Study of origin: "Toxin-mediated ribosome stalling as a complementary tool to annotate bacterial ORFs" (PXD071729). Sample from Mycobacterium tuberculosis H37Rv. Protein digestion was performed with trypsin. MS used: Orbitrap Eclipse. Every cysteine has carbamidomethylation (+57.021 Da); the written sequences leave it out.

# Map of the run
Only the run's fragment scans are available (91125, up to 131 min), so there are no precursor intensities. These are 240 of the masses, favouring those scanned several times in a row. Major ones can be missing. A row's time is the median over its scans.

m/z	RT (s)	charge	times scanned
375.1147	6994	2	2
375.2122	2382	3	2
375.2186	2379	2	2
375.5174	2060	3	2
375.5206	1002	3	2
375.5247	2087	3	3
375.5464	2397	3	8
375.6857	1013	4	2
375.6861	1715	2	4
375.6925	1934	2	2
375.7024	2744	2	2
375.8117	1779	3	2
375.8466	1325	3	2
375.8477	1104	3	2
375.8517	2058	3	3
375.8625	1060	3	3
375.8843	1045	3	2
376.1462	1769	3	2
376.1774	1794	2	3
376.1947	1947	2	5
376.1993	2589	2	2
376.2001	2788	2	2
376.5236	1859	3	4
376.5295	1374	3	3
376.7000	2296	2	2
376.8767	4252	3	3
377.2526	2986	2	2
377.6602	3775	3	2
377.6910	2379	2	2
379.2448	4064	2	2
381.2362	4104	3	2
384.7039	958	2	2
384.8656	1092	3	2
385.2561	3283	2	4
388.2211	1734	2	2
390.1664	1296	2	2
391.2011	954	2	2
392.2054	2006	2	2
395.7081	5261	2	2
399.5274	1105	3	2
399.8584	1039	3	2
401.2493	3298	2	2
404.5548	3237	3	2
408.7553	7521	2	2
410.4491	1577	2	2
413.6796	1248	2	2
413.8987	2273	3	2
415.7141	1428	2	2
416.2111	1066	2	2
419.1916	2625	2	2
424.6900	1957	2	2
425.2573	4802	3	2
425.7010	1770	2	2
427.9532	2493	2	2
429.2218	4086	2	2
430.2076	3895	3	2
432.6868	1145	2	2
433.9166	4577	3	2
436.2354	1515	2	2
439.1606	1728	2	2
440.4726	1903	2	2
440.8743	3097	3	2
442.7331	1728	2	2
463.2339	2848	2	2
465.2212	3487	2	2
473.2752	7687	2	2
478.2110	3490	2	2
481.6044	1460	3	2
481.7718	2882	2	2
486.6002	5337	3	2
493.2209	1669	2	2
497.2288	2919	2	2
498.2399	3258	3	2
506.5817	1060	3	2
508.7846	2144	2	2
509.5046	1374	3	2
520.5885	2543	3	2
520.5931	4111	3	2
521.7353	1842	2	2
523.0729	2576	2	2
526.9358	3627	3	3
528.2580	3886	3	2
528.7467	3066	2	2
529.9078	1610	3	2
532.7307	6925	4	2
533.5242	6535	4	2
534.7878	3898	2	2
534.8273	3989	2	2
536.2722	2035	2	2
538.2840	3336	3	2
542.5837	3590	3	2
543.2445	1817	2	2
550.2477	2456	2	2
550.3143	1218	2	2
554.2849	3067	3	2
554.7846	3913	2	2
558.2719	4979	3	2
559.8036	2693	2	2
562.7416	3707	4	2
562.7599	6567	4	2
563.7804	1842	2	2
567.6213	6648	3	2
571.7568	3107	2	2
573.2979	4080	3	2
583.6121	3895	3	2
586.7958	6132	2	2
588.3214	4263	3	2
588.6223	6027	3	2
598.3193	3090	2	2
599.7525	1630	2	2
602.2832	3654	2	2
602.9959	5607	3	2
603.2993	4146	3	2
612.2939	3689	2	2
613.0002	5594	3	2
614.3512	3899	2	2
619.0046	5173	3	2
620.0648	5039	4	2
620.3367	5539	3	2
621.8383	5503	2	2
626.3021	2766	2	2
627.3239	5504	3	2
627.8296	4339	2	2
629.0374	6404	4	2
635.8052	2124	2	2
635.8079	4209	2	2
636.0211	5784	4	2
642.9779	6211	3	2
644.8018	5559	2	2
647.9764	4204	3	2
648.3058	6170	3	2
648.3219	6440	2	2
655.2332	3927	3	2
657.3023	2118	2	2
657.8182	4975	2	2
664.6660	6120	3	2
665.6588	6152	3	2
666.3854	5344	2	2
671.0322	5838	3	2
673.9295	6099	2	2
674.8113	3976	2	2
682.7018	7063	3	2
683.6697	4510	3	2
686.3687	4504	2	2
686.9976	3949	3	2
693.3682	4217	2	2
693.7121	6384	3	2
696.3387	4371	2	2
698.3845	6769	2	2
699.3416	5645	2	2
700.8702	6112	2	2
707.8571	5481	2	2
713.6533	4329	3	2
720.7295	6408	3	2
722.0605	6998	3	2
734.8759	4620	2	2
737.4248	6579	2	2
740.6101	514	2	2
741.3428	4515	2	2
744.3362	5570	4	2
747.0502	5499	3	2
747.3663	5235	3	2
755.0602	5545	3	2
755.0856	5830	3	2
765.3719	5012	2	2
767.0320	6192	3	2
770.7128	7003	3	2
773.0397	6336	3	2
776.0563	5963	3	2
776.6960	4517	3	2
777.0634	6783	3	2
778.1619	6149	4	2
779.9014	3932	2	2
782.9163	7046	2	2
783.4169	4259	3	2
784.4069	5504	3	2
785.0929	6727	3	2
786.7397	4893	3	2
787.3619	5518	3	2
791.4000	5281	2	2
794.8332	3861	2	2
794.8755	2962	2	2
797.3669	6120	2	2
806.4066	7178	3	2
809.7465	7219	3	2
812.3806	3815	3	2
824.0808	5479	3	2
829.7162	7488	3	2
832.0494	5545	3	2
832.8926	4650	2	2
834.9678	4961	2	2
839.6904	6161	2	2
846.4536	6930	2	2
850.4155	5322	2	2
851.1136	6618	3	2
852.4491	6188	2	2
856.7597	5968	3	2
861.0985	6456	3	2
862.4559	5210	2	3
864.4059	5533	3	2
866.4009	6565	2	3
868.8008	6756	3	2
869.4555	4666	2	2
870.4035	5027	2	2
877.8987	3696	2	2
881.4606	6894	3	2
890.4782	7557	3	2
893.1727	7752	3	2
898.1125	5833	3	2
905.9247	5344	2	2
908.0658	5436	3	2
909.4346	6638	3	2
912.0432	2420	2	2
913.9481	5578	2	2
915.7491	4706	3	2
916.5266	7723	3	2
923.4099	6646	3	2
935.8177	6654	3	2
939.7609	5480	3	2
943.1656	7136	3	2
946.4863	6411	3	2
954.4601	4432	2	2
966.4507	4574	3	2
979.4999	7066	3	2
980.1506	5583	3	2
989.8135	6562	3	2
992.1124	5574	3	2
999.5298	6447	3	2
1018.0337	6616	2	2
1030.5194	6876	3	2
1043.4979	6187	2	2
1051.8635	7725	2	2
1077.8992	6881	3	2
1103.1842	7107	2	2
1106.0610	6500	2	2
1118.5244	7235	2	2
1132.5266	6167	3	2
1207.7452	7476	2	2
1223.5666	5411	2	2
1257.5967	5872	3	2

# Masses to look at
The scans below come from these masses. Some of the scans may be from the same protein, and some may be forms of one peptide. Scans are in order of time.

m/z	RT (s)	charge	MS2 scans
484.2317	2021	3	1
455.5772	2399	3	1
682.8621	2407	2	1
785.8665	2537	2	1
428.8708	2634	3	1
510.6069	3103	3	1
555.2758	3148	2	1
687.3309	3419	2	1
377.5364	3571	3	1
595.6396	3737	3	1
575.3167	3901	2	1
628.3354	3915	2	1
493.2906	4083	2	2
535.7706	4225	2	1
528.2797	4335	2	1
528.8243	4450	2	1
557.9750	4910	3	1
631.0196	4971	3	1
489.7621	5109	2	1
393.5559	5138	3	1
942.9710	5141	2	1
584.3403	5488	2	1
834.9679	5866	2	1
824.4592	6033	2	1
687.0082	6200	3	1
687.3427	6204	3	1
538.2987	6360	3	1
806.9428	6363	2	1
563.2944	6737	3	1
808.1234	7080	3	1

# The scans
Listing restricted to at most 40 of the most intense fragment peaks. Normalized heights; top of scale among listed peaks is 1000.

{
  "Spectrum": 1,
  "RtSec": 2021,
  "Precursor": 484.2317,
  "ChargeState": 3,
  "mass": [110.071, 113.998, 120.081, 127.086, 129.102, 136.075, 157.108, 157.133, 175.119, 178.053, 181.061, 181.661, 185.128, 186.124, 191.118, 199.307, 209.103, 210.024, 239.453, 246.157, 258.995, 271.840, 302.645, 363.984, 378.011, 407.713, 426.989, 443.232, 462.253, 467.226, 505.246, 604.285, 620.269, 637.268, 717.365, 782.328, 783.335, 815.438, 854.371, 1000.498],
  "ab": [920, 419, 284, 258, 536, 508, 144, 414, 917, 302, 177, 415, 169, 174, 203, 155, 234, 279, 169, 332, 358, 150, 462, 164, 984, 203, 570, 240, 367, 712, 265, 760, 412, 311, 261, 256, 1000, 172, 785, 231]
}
Labelled peaks:
- immonium H, 110.07
- immonium Y, 136.08
- y1-H2O, 157.11
- y1, 175.12
- y4++, 302.65
- y6++, 407.71
- y7++, 443.23
- y3, 467.23
- y4, 604.29
- b6, 637.27
- y5, 717.37
Candidate: NQHADAPLHYER (99%)

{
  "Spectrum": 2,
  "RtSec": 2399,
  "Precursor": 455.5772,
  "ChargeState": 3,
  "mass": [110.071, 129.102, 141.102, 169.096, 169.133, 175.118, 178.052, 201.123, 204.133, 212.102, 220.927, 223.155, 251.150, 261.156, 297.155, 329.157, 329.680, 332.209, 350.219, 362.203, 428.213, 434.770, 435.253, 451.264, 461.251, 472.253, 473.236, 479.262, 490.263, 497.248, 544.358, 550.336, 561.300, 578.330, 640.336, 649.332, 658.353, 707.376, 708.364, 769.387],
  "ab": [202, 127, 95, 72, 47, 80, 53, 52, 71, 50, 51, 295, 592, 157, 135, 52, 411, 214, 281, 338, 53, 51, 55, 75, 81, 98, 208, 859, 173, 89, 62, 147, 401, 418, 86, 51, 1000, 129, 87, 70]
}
Labelled peaks:
- immonium H, 110.07
- y1-H2O, 129.10
- int(PA-CO), 141.10
- int(PA), 169.10
- y2, 204.13
- a2, 223.16
- b2, 251.15
- y3, 261.16
- int(PAQ), 297.16
- y7++, 329.68
- b3-H2O, 332.21
- b3, 350.22
- y4, 362.20
- a4, 451.26
- b4-H2O, 461.25
- y5-H2O, 472.25
- y5-NH3, 473.24
- b4, 479.26
- y5, 490.26
- a5, 550.34
- y6, 561.30
- b5, 578.33
- y7-H2O, 640.34
- y7, 658.35
- b6, 707.38
- y8-H2O, 769.39
Candidate: HLVEVEPAQTGGK (99%)

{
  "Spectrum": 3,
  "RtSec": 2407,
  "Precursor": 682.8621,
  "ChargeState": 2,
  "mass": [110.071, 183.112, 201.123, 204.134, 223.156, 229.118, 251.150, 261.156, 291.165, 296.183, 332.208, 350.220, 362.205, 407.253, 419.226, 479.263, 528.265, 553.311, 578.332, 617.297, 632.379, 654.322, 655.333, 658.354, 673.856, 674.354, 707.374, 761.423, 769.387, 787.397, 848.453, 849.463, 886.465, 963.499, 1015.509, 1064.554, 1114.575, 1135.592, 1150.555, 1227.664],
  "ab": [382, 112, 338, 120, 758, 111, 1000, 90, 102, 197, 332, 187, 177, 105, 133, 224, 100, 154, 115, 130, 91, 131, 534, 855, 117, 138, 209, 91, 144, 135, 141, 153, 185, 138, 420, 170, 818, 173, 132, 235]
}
Same neutral mass as scan 2, at another charge and at about the same time. The peaks in common include that scan's b3, b4, b5, b6, y2, y3, y4 and y7.
Labelled peaks:
- immonium H, 110.07
- int(VE-CO), 201.12
- y2, 204.13
- a2, 223.16
- int(VE), 229.12
- b2, 251.15
- y3, 261.16
- b3-H2O, 332.21
- b3, 350.22
- y4, 362.21
- b4, 479.26
- b5, 578.33
- y7, 658.35
- prec-H2O++, 673.86
- prec-NH3++, 674.35
- b6, 707.37
- y8-H2O, 769.39
- y8, 787.40
- y9, 886.47
- y10, 1015.51
- y11, 1114.58
- y12, 1227.66
Candidate: HLVEVEPAQTGGK (99%)

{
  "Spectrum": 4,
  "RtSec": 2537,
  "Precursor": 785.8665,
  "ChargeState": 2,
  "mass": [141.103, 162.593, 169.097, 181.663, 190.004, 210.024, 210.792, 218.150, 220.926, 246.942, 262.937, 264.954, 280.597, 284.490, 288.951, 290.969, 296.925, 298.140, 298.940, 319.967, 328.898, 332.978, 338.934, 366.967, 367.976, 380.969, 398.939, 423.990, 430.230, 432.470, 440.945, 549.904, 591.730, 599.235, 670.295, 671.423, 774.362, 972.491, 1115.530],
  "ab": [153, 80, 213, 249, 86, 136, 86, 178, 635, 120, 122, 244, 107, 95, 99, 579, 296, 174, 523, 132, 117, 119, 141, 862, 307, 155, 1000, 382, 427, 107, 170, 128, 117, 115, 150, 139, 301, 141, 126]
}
Labelled peaks:
- a2, 141.10
- b2, 169.10
- y2, 218.15
- b3, 298.14
- y4, 430.23
- b6, 599.24
- y8, 774.36
- y10, 972.49
Candidate: PAEEGDVVGASEPDAK (85%); none of these (15%)

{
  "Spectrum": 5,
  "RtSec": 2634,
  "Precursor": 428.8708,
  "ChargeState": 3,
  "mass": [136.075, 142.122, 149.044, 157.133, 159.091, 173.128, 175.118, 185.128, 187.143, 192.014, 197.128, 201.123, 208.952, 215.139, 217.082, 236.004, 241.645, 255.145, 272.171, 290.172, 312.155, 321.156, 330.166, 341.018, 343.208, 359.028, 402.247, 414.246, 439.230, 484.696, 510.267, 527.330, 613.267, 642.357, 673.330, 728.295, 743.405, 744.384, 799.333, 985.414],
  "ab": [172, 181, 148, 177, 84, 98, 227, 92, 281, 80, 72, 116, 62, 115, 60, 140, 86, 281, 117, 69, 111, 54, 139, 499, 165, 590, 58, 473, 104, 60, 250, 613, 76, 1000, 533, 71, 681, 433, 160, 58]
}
Labelled peaks:
- immonium W, 159.09
- a2, 173.13
- y1, 175.12
- b2, 201.12
- y8-NH3++, 484.70
- y5, 613.27
- y6, 728.30
- y7, 799.33
- y8, 985.41
Candidate: VTVWADDEHGR (90%)

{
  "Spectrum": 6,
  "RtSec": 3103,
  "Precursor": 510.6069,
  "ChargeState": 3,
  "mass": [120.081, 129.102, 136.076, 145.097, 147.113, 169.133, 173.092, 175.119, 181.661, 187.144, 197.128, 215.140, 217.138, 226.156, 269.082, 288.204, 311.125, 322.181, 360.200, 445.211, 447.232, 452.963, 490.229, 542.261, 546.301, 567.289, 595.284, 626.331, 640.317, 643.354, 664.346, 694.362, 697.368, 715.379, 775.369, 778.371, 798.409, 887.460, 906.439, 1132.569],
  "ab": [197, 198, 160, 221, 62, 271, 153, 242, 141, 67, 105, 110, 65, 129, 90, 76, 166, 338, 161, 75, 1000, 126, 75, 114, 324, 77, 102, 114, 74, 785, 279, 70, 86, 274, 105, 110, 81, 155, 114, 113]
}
Labelled peaks:
- immonium F, 120.08
- a2, 145.10
- int(PV-CO), 169.13
- b2, 173.09
- y1, 175.12
- int(PV), 197.13
- int(PK), 226.16
- y7++, 322.18
- y4, 360.20
- y5, 447.23
- int(PSFSA), 490.23
- y6, 546.30
- y7-NH3, 626.33
- y7, 643.35
- y8-NH3, 697.37
- b8-H2O, 798.41
- b9, 887.46
- y12, 1132.57
Candidate: TAPKPSFSAPVSGAGR (90%)
Likely co-fragmented peptide: YPPSPPPQPTQYR (3+), giving b4 445.21, b5 542.26, y4 567.29, y5 664.35

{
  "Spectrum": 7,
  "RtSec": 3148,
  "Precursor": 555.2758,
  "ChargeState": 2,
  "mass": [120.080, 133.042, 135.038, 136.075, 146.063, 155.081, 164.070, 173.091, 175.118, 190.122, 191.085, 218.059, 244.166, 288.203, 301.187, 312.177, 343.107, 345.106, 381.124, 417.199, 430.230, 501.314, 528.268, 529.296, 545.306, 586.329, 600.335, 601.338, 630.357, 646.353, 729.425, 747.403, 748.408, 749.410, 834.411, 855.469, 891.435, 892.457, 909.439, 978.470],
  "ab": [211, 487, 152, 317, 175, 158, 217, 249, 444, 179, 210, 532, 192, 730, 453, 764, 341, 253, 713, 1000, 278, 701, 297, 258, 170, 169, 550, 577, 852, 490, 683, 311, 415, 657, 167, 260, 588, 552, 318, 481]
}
Labelled peaks:
- a1, 133.04
- immonium Y, 136.08
- y1, 175.12
- b2, 218.06
- b3, 381.12
- y5, 501.31
- y6, 630.36
- y7, 729.43
Candidate: CGYVEGVAVR (99%)
Likely co-fragmented peptide: EACFAVEGPK (2+), giving y2 244.17, y3 301.19, y4 430.23, y5 529.30, y6 600.34, y7 747.40, y9 978.47

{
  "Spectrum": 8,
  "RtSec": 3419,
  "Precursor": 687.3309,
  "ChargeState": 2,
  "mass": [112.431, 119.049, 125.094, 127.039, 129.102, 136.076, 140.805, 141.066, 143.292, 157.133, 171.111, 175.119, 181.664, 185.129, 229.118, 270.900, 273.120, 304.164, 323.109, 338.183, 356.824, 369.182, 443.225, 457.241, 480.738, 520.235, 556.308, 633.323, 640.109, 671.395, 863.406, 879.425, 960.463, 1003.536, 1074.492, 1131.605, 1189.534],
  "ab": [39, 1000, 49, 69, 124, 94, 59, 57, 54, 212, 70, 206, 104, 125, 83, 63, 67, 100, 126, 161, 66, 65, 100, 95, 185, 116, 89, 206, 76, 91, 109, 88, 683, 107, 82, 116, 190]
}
Labelled peaks:
- a2, 157.13
- y1, 175.12
- b2, 185.13
- int(LD), 229.12
- y2, 304.16
- y8++, 480.74
- y4, 520.24
- y5, 633.32
- y7, 863.41
- y8, 960.46
- y9, 1074.49
- y10, 1189.53
Candidate: ALDNPTELSEER (99%)

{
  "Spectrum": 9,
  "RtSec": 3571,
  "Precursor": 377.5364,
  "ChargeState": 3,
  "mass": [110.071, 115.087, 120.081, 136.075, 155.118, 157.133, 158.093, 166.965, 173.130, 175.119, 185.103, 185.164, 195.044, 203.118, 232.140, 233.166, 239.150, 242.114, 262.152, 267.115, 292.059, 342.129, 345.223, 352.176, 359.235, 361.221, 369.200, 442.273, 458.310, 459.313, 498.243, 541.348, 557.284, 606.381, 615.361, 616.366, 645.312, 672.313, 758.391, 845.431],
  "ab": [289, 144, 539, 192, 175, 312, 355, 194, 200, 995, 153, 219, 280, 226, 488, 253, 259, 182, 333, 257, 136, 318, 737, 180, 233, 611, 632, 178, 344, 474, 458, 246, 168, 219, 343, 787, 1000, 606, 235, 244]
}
Labelled peaks:
- immonium H, 110.07
- immonium F, 120.08
- a2, 157.13
- y1-NH3, 158.09
- y1, 175.12
- y3++, 185.10
- y2, 232.14
- y3-NH3, 352.18
- y3, 369.20
- y4, 498.24
- y5, 645.31
- y6, 758.39
- y7, 845.43
Candidate: LATSLFEHGR (99%)

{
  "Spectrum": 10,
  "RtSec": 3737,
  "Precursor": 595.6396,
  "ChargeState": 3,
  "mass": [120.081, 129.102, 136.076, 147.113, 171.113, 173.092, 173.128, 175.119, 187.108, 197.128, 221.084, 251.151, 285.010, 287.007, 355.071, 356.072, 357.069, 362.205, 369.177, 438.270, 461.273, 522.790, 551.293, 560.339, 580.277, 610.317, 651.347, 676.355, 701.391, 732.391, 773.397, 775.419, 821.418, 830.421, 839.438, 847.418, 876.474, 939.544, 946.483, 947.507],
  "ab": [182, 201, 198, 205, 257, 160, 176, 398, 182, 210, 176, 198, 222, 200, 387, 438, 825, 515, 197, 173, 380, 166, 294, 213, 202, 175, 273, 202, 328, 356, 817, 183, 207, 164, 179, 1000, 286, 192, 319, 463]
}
Labelled peaks:
- y1-H2O, 129.10
- y1, 147.11
- b2, 171.11
- y3-NH3++, 173.09
- y3, 362.21
- int(PVGD), 369.18
- b5, 438.27
- y4, 461.27
- y5, 560.34
- b7, 610.32
- y7, 732.39
- b9-H2O, 821.42
- b9, 839.44
- y8, 847.42
- y9, 946.48
Candidate: LGAPVGDQTVDGDVVSQK (99%)

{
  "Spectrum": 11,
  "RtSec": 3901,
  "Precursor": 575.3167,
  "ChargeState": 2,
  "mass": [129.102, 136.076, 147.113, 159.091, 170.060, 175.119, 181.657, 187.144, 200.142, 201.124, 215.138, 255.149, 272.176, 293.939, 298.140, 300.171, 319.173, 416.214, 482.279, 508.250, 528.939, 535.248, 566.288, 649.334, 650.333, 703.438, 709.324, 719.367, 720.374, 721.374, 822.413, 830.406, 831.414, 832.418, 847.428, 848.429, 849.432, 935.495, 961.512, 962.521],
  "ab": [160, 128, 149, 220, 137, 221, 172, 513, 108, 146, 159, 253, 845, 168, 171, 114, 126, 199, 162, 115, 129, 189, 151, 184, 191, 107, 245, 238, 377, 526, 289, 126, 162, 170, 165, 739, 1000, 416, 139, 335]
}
Labelled peaks:
- immonium Y, 136.08
- y1, 175.12
- a2, 187.14
- b2, 215.14
- y5, 709.32
- y6, 822.41
- y7, 935.50
Candidate: TILLEQNYR (99%)
Likely co-fragmented peptide: WIQALSEGSR (2+), giving b2 300.17, y3 319.17, y5 535.25, y7 719.37, y8 847.43

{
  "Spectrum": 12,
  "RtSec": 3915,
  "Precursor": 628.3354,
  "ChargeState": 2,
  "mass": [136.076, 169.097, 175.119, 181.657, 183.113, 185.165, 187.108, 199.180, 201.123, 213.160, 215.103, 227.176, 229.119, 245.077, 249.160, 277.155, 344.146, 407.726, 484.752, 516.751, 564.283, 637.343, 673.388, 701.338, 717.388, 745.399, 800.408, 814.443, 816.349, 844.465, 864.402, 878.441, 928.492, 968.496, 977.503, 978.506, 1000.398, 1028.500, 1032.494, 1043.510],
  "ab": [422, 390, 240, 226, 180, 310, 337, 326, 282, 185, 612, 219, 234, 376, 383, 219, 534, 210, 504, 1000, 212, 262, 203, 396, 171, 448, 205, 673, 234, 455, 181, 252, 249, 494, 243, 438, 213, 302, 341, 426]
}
Labelled peaks:
- y1, 175.12
- a2, 185.17
- b2, 213.16
- y8++, 407.73
- y7, 717.39
- y8, 814.44
- b9-NH3, 864.40
- y9, 928.49
- y10, 1043.51
Candidate: VLDNPGDAVSLR (90%)
Likely co-fragmented peptide: VDEVEYDPAYHELM(+15.99)R (3+), giving b2 215.10, b3 344.15, y4 564.28, y5 701.34, y8 1032.49

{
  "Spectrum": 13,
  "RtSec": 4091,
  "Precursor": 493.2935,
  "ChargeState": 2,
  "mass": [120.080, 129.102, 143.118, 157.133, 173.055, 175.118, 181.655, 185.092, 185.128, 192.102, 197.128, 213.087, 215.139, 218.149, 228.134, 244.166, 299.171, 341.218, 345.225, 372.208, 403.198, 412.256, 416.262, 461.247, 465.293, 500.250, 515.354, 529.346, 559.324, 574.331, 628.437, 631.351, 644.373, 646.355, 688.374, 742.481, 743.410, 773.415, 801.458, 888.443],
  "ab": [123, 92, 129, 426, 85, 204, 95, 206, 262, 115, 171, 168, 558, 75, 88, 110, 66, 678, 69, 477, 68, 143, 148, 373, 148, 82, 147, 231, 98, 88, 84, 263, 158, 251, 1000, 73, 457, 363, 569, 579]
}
Labelled peaks:
- a2, 157.13
- y1, 175.12
- b2, 185.13
- int(LGG), 228.13
- int(GLGA), 299.17
- int(LLGG), 341.22
- b5, 412.26
- y5, 461.25
- y6, 574.33
- y7, 631.35
- y8, 688.37
- y9, 801.46
Candidate: ALLGGLGAASR (99%)

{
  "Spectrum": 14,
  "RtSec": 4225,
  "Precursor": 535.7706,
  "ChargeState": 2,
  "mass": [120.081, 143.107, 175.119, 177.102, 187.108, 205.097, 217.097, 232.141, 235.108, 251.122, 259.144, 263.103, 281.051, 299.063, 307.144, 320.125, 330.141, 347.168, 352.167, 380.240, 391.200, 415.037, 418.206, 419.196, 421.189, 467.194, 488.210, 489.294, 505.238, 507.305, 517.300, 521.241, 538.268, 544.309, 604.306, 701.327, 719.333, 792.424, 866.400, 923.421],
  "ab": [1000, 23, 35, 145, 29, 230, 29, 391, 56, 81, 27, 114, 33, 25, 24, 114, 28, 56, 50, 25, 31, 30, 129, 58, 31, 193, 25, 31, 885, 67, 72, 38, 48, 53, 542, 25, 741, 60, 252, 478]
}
Labelled peaks:
- immonium F, 120.08
- a2, 251.12
- y6, 544.31
- y8, 792.42
Candidate: MFFTPATGAK (60%); none of these (40%)
Likely co-fragmented peptide: FGFDVSADGR (2+), giving y1 175.12, b2 205.10, y2 232.14, y3 347.17, b3 352.17, y4 418.21, b4 467.19, y5 505.24, y6 604.31, y7 719.33, y8 866.40, y9 923.42

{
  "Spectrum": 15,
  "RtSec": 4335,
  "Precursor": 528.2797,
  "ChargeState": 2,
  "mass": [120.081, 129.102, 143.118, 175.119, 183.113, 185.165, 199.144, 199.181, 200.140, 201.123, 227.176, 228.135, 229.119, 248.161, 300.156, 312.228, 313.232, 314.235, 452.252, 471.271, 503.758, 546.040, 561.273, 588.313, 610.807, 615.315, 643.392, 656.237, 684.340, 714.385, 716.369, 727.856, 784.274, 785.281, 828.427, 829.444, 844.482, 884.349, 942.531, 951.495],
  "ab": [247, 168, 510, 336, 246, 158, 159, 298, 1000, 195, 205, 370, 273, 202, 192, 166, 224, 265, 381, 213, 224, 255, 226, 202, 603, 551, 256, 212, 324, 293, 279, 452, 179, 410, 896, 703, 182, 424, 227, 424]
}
Labelled peaks:
- immonium F, 120.08
- y1-H2O, 129.10
- a2, 200.14
- b2, 228.14
- y2, 248.16
- y4, 452.25
- y5, 615.32
- y6, 714.39
- y7, 828.43
Candidate: NLNVYGFTK (99%)

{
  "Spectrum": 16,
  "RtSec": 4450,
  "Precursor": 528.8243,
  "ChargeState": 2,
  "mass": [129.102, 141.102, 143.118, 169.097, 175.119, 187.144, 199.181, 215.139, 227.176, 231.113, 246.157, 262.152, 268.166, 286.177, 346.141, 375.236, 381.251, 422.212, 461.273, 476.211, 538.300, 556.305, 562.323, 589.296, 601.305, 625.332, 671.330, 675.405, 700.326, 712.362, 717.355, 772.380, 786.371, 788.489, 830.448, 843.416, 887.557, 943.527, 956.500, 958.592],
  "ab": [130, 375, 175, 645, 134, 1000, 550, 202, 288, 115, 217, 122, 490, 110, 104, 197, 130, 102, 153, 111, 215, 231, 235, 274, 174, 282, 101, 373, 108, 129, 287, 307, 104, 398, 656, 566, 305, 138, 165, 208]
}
Labelled peaks:
- y1-H2O, 129.10
- a2, 199.18
- b2, 227.18
- y4, 461.27
Candidate: LLANAISNLK (60%); none of these (40%)
Likely co-fragmented peptide: TIAVTGSIATDHLMR (3+), giving y1 175.12, b2 215.14, b3 286.18, y4 556.31, y5 671.33, y6 772.38, y7 843.42, y8 956.50

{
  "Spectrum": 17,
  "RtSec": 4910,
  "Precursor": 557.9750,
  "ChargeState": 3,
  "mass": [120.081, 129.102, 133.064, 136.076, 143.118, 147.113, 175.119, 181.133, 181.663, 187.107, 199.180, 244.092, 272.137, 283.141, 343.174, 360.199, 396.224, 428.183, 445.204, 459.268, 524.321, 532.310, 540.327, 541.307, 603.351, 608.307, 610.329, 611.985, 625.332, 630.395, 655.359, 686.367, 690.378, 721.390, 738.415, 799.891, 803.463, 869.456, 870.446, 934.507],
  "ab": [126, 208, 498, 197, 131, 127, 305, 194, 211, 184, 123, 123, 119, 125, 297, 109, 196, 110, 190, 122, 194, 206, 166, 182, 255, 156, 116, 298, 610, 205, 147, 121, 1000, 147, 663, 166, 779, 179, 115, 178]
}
Labelled peaks:
- y1-H2O, 129.10
- y1, 147.11
- a2, 187.11
- int(PAN), 283.14
- int(PANI), 396.22
- y5, 532.31
- y6, 603.35
- b6-NH3, 608.31
- b6, 625.33
- y7, 690.38
- b7-NH3, 721.39
- b7, 738.42
- y8, 803.46
- b8, 869.46
- y9, 934.51
Candidate: DVKPANIMISATNAVK (90%)

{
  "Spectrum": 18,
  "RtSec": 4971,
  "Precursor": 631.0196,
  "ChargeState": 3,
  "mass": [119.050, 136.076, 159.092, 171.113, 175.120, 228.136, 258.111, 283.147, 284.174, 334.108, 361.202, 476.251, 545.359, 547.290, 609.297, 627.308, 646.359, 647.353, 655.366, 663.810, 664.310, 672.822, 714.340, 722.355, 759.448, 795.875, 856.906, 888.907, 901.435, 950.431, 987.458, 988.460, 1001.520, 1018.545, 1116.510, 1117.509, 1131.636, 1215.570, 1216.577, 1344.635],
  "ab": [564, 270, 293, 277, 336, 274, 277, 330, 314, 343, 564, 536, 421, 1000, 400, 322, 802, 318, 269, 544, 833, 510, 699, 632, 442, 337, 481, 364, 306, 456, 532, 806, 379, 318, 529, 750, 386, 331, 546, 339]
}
Labelled peaks:
- int(VAG), 228.14
- y6, 476.25
- y7, 547.29
- y8, 646.36
- y9, 759.45
- b10-NH3, 1001.52
- b10, 1018.55
- b11, 1131.64
Candidate: QAVVHEGSPLLIVAGAGSGK at M+1 (90%)

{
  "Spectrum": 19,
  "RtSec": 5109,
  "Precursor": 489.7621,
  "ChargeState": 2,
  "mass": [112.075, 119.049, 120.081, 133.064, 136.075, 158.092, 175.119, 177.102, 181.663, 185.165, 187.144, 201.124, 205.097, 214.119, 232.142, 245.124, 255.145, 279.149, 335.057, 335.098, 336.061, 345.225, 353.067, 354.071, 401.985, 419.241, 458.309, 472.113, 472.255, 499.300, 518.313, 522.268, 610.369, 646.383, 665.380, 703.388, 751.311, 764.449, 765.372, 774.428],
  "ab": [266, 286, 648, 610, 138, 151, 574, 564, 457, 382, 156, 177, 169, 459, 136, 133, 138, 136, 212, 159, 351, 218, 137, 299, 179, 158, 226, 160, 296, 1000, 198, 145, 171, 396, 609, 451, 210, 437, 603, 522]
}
Labelled peaks:
- immonium F, 120.08
- y1-NH3, 158.09
- y1, 175.12
- a2, 177.10
- b2, 205.10
- y2, 232.14
- y5, 499.30
- y7, 703.39
- y8, 774.43
Candidate: GFAGFPIGGR (99%)

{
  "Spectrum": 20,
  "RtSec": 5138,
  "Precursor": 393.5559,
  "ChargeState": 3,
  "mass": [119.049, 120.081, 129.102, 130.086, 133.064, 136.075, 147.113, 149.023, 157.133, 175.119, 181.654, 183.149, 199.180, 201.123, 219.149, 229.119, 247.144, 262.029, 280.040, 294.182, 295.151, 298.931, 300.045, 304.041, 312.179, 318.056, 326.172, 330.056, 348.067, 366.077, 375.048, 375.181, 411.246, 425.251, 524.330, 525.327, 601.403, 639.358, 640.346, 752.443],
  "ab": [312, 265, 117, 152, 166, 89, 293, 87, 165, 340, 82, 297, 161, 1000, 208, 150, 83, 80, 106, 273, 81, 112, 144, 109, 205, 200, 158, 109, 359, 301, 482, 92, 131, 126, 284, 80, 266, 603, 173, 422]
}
Labelled peaks:
- y1, 175.12
- a2, 201.12
- b2, 229.12
- y2-NH3, 295.15
- y2, 312.18
- int(PLD), 326.17
- y3, 411.25
- y7++, 425.25
- y4, 524.33
- y5, 639.36
- y6, 752.44
Candidate: DLTPLDLVHR (99%)

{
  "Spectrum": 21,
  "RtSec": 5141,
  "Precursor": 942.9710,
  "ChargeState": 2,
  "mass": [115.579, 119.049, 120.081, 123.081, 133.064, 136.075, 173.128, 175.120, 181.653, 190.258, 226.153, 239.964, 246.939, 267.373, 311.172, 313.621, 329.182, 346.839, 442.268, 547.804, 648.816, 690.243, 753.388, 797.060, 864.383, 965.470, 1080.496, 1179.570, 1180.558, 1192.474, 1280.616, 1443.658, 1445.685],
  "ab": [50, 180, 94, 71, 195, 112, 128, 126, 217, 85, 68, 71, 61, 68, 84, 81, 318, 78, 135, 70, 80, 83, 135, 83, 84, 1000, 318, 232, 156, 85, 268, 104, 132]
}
Labelled peaks:
- immonium Y, 136.08
- a2, 173.13
- y1, 175.12
- b3-H2O, 311.17
- b3, 329.18
- b4, 442.27
- y7, 753.39
- y9, 965.47
- y10, 1080.50
- y11, 1179.57
- y12, 1280.62
Candidate: SLQLYTVDPDTTYAAAR (99%)

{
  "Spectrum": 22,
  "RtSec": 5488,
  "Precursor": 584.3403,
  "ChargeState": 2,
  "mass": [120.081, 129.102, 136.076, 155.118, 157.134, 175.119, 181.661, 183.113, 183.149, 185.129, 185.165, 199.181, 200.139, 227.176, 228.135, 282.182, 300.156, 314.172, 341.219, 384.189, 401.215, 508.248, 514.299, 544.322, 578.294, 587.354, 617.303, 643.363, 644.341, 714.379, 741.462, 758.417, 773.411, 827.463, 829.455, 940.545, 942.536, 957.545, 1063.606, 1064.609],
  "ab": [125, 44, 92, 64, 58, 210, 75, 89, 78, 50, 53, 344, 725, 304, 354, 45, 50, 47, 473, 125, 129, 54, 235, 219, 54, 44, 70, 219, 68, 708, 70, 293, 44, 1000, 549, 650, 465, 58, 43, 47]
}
Labelled peaks:
- int(LA-CO), 157.13
- y1, 175.12
- int(LA), 185.13
- int(LL-CO), 199.18
- a2, 200.14
- int(LL), 227.18
- b2, 228.14
- int(LAE), 314.17
- b3, 341.22
- y3-NH3, 384.19
- y3, 401.22
- y4, 514.30
- y6, 714.38
- y7, 827.46
- y8, 940.55
Candidate: NLLLAELPER (99%)

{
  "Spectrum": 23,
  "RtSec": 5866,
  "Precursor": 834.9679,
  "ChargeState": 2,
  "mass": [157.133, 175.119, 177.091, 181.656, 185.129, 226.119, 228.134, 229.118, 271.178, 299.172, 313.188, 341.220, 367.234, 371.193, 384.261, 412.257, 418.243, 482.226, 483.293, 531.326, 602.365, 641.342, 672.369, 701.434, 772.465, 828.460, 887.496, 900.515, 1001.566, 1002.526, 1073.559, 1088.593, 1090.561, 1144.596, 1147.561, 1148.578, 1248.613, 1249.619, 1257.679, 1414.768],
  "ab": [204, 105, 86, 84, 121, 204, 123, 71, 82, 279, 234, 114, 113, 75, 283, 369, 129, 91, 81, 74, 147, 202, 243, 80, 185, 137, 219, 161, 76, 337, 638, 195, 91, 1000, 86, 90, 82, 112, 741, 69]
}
Labelled peaks: -
Candidate: no reliable match

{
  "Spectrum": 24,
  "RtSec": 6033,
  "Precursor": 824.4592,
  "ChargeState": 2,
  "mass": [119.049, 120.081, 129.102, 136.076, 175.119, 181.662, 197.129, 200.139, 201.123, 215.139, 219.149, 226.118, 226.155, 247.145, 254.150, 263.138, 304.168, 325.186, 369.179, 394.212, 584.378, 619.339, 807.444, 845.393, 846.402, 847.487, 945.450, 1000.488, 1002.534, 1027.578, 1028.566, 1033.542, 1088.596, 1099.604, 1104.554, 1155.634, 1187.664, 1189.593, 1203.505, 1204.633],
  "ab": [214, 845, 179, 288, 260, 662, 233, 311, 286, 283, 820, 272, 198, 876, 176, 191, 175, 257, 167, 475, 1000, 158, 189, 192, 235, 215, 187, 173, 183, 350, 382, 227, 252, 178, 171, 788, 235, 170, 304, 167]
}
Labelled peaks:
- immonium F, 120.08
- y1-H2O, 129.10
- int(PV), 197.13
- int(TL), 215.14
- a2, 219.15
- b2, 247.15
- int(FVG), 304.17
- b3, 394.21
- y5, 584.38
- y13-NH3++, 619.34
- y10, 1027.58
- y12, 1155.63
Candidate: FVFVGAGGDTLPVLQK (90%)

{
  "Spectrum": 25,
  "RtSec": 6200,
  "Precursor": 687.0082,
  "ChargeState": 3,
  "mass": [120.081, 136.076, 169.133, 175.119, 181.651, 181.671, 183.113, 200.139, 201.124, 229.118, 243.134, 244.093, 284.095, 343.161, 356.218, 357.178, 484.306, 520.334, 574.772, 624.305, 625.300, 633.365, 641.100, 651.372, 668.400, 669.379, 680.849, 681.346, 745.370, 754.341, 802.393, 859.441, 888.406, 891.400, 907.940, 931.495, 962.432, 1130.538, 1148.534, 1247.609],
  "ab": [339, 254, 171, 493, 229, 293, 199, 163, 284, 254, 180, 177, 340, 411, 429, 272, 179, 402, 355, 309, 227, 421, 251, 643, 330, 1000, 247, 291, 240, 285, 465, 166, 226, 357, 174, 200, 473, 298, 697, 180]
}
Labelled peaks:
- immonium F, 120.08
- y1, 175.12
- a2, 201.12
- b2, 229.12
- int(EL), 243.13
- int(NE), 244.09
- b3, 343.16
- int(LNE), 357.18
- y10++, 574.77
- y11++, 624.31
- y5, 625.30
- y12++, 680.85
- y12++ M+1, 681.35
- y13++, 745.37
- y6, 754.34
- y14++, 802.39
- y7, 891.40
- y8, 962.43
- y10-H2O, 1130.54
- y10, 1148.53
- y11, 1247.61
Candidate: LDNLNELVSVAHEFSTDR (99%)

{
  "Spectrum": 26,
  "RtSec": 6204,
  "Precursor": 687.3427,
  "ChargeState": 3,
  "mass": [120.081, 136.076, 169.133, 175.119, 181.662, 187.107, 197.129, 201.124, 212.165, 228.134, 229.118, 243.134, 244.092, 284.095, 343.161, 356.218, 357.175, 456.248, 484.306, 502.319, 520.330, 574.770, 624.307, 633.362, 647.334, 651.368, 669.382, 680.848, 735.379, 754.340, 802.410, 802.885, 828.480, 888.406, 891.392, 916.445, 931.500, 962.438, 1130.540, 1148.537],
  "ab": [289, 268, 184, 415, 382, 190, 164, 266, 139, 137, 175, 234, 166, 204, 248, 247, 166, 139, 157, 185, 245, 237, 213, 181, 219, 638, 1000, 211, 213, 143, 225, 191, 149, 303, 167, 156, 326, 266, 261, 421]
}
Labelled peaks:
- immonium F, 120.08
- y1, 175.12
- a2, 201.12
- b2, 229.12
- b3, 343.16
- b4, 456.25
- y10++, 574.77
- y11++, 624.31
- y12++, 680.85
- y6, 754.34
- y7, 891.39
- y8, 962.44
- y10-H2O, 1130.54
- y10, 1148.54
Candidate: LDNLNELVSVAHEFSTDR at M+1 (95%); LDNLN(+0.98)ELVSVAHEFSTDR (5%)
The extra dalton could be deamidation or an isotope peak.

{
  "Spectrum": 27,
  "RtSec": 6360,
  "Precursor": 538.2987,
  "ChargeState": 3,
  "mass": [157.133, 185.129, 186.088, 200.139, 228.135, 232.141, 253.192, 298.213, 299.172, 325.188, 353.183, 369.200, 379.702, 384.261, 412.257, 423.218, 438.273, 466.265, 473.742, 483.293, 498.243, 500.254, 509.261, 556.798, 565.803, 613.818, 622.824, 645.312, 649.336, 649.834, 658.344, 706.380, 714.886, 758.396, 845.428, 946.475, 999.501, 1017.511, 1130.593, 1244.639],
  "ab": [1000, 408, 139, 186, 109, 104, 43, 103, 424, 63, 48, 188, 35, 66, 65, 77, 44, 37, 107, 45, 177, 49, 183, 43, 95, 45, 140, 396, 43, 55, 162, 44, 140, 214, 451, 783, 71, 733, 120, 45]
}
Relative to scan 9, the neutral mass is about 482.29 Da heavier. Shared peaks include that scan's y2, y3, y4, y5, y6 and y7.
Labelled peaks:
- a2, 157.13
- b2, 185.13
- int(AN), 186.09
- int(NL-CO), 200.14
- int(NL), 228.14
- y2, 232.14
- b3, 298.21
- int(LAN), 299.17
- y3, 369.20
- y6++, 379.70
- int(ILAN), 412.26
- y7++, 423.22
- b5-NH3, 466.27
- y8++, 473.74
- b5, 483.29
- y4, 498.24
- y9-H2O++, 500.25
- y9++, 509.26
- y10-H2O++, 556.80
- y10++, 565.80
- y11-H2O++, 613.82
- y11++, 622.82
- y5, 645.31
- y12-H2O++, 649.34
- y12-NH3++, 649.83
- y12++, 658.34
- y13++, 714.89
- y6, 758.40
- y7, 845.43
- y8, 946.48
- y9-H2O, 999.50
- y9, 1017.51
- y10, 1130.59
- y11, 1244.64
Candidate: AILANLATSLFEHGR (99%)

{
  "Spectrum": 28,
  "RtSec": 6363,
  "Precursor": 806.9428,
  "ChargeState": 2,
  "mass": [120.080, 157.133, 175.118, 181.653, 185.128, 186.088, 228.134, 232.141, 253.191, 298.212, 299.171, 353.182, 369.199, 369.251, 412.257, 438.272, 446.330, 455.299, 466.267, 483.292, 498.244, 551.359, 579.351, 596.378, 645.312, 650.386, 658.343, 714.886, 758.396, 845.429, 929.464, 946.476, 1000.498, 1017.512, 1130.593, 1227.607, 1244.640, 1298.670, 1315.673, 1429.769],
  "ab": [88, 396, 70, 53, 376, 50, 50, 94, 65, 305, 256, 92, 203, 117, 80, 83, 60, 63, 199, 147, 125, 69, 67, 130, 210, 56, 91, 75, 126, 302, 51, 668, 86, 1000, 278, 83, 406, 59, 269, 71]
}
Same neutral mass as scan 27, at another charge and at about the same time. Shared peaks include scan 27's y6, y7, y8, y9, y10, y11, y12++ and y13++.
Labelled peaks:
- immonium F, 120.08
- a2, 157.13
- y1, 175.12
- b2, 185.13
- int(AN), 186.09
- int(NL), 228.13
- y2, 232.14
- b3, 298.21
- int(LAN), 299.17
- y3, 369.20
- b4, 369.25
- int(ILAN), 412.26
- a5, 455.30
- b5-NH3, 466.27
- b5, 483.29
- y4, 498.24
- b6-NH3, 579.35
- b6, 596.38
- y5, 645.31
- b7-NH3, 650.39
- y12++, 658.34
- y13++, 714.89
- y6, 758.40
- y7, 845.43
- y8, 946.48
- y9, 1017.51
- y10, 1130.59
- y11-NH3, 1227.61
- y11, 1244.64
- y12, 1315.67
Candidate: AILANLATSLFEHGR (99%)

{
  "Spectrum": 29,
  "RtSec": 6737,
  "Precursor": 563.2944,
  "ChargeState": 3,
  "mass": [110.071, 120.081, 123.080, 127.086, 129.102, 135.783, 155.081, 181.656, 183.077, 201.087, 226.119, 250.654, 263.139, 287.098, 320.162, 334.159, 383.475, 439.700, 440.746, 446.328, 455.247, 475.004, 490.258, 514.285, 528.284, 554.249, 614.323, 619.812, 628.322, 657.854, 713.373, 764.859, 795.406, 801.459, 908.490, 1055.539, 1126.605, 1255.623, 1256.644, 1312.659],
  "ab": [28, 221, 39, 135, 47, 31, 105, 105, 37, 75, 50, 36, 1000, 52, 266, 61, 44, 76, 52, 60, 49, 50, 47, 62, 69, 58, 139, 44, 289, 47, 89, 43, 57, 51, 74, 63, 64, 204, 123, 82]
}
Labelled peaks:
- immonium H, 110.07
- immonium F, 120.08
- int(GP-CO), 127.09
- int(GP), 155.08
- int(AE-H2O), 183.08
- int(AE), 201.09
- b2-H2O, 226.12
- y2, 263.14
- y3, 320.16
- b9++, 528.28
- b11-NH3++, 619.81
- b11++, 628.32
- b13++, 713.37
- b7, 795.41
- b8, 908.49
- b9, 1055.54
- b10, 1126.61
- b11, 1255.62
Candidate: DKDVVHTLFAEIGPF (98%)

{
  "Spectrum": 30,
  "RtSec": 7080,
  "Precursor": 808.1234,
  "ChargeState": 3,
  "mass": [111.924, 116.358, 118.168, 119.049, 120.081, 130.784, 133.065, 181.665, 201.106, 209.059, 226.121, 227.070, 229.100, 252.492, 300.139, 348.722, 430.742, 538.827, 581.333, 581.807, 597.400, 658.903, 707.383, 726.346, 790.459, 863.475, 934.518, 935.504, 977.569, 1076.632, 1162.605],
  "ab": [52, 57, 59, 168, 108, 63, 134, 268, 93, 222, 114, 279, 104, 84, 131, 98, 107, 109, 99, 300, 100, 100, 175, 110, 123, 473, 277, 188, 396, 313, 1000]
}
Labelled peaks:
- immonium F, 120.08
- int(PM-CO), 201.11
- int(PM), 229.10
- int(APM), 300.14
- y11++, 581.81
- y6, 707.38
- y8, 863.48
- y9, 934.52
- b10, 977.57
- b11, 1076.63
- y11, 1162.61
Candidate: IGPIELASPVVLAPMAGVTNVAFR (90%)

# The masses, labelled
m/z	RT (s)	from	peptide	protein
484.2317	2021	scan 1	NQHADAPLHYER	Oxidoreductase (A0ABD4Q488)
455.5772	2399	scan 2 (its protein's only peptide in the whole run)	HLVEVEPAQTGGK	rpmD (rests on one peptide)
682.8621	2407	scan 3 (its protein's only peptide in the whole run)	HLVEVEPAQTGGK	rpmD (rests on one peptide)
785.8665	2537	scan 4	PAEEGDVVGASEPDAK	rplQ
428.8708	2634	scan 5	VTVWADDEHGR	Oxidoreductase (A0ABD4Q488)
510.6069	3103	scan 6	TAPKPSFSAPVSGAGR	uvrD1
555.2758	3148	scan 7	CGYVEGVAVR	aac
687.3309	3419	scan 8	ALDNPTELSEER	uvrD1
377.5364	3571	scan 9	LATSLFEHGR	rplQ
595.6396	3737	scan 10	LGAPVGDQTVDGDVVSQK	Possible conserved transmembrane alanine and glycine rich protein (I6XF52)
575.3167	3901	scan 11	TILLEQNYR	uvrD1
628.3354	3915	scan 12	VLDNPGDAVSLR	uvrD1
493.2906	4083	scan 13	ALLGGLGAASR	Oxidoreductase (A0ABD4Q488)
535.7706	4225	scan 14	MFFTPATGAK (uncertain)	Possible conserved transmembrane alanine and glycine rich protein (I6XF52), if the peptide is right
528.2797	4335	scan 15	NLNVYGFTK	pknB
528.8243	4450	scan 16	LLANAISNLK (uncertain)	uvrD1, if the peptide is right
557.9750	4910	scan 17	DVKPANIMISATNAVK	pknB
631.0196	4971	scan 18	QAVVHEGSPLLIVAGAGSGK at M+1	uvrD1
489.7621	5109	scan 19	GFAGFPIGGR	mqo
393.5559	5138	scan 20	DLTPLDLVHR	Rv0196
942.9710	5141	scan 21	SLQLYTVDPDTTYAAAR	dus
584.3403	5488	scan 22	NLLLAELPER	Rv0196
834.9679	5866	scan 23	not assigned	-
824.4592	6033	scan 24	FVFVGAGGDTLPVLQK	mqo
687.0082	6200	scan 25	LDNLNELVSVAHEFSTDR	uvrD1
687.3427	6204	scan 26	LDNLNELVSVAHEFSTDR at M+1	uvrD1
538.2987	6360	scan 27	AILANLATSLFEHGR	rplQ
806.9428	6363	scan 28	AILANLATSLFEHGR	rplQ
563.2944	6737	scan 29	DKDVVHTLFAEIGPF	rplQ
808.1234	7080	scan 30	IGPIELASPVVLAPMAGVTNVAFR	dus

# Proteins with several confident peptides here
- Scans 1, 5 and 13: 3 peptides of Oxidoreductase (J8J21_09775, A0ABD4Q488). These scans cover residues 36-46, 216-226 and 260-271 of its 363 residues.
- Scans 4, 9, 27, 28 and 29: 4 peptides of Large ribosomal subunit protein bL17 (rplQ, P9WHD3). These scans cover residues 19-33, 72-86 and 153-168 of its 180 residues.
- Scans 6, 8, 11, 12, 18, 25 and 26: 6 peptides of ATP-dependent DNA helicase UvrD1 (uvrD1, P9WMQ1). These scans cover residues 29-48, 301-309, 423-434, 533-550, 624-635 and 685-700 of its 771 residues. Scan 16 may belong here too.
- Scans 15 and 17: 2 peptides of Serine/threonine-protein kinase PknB (pknB, P9WI81). These scans cover residues 138-153 and 511-519 of its 626 residues.
- Scans 19 and 24: 2 peptides of Probable malate:quinone oxidoreductase (mqo, P9WJP5). These scans cover residues 237-252 and 260-269 of its 493 residues.
- Scans 20 and 22: 2 peptides of Uncharacterized HTH-type transcriptional regulator Rv0196 (Rv0196, P9WME1). These scans cover residues 170-179 and 183-192 of its 194 residues.
- Scans 21 and 30: 2 peptides of Probable tRNA-dihydrouridine synthase (dus, P9WNS7). These scans cover residues 15-38 and 87-103 of its 389 residues.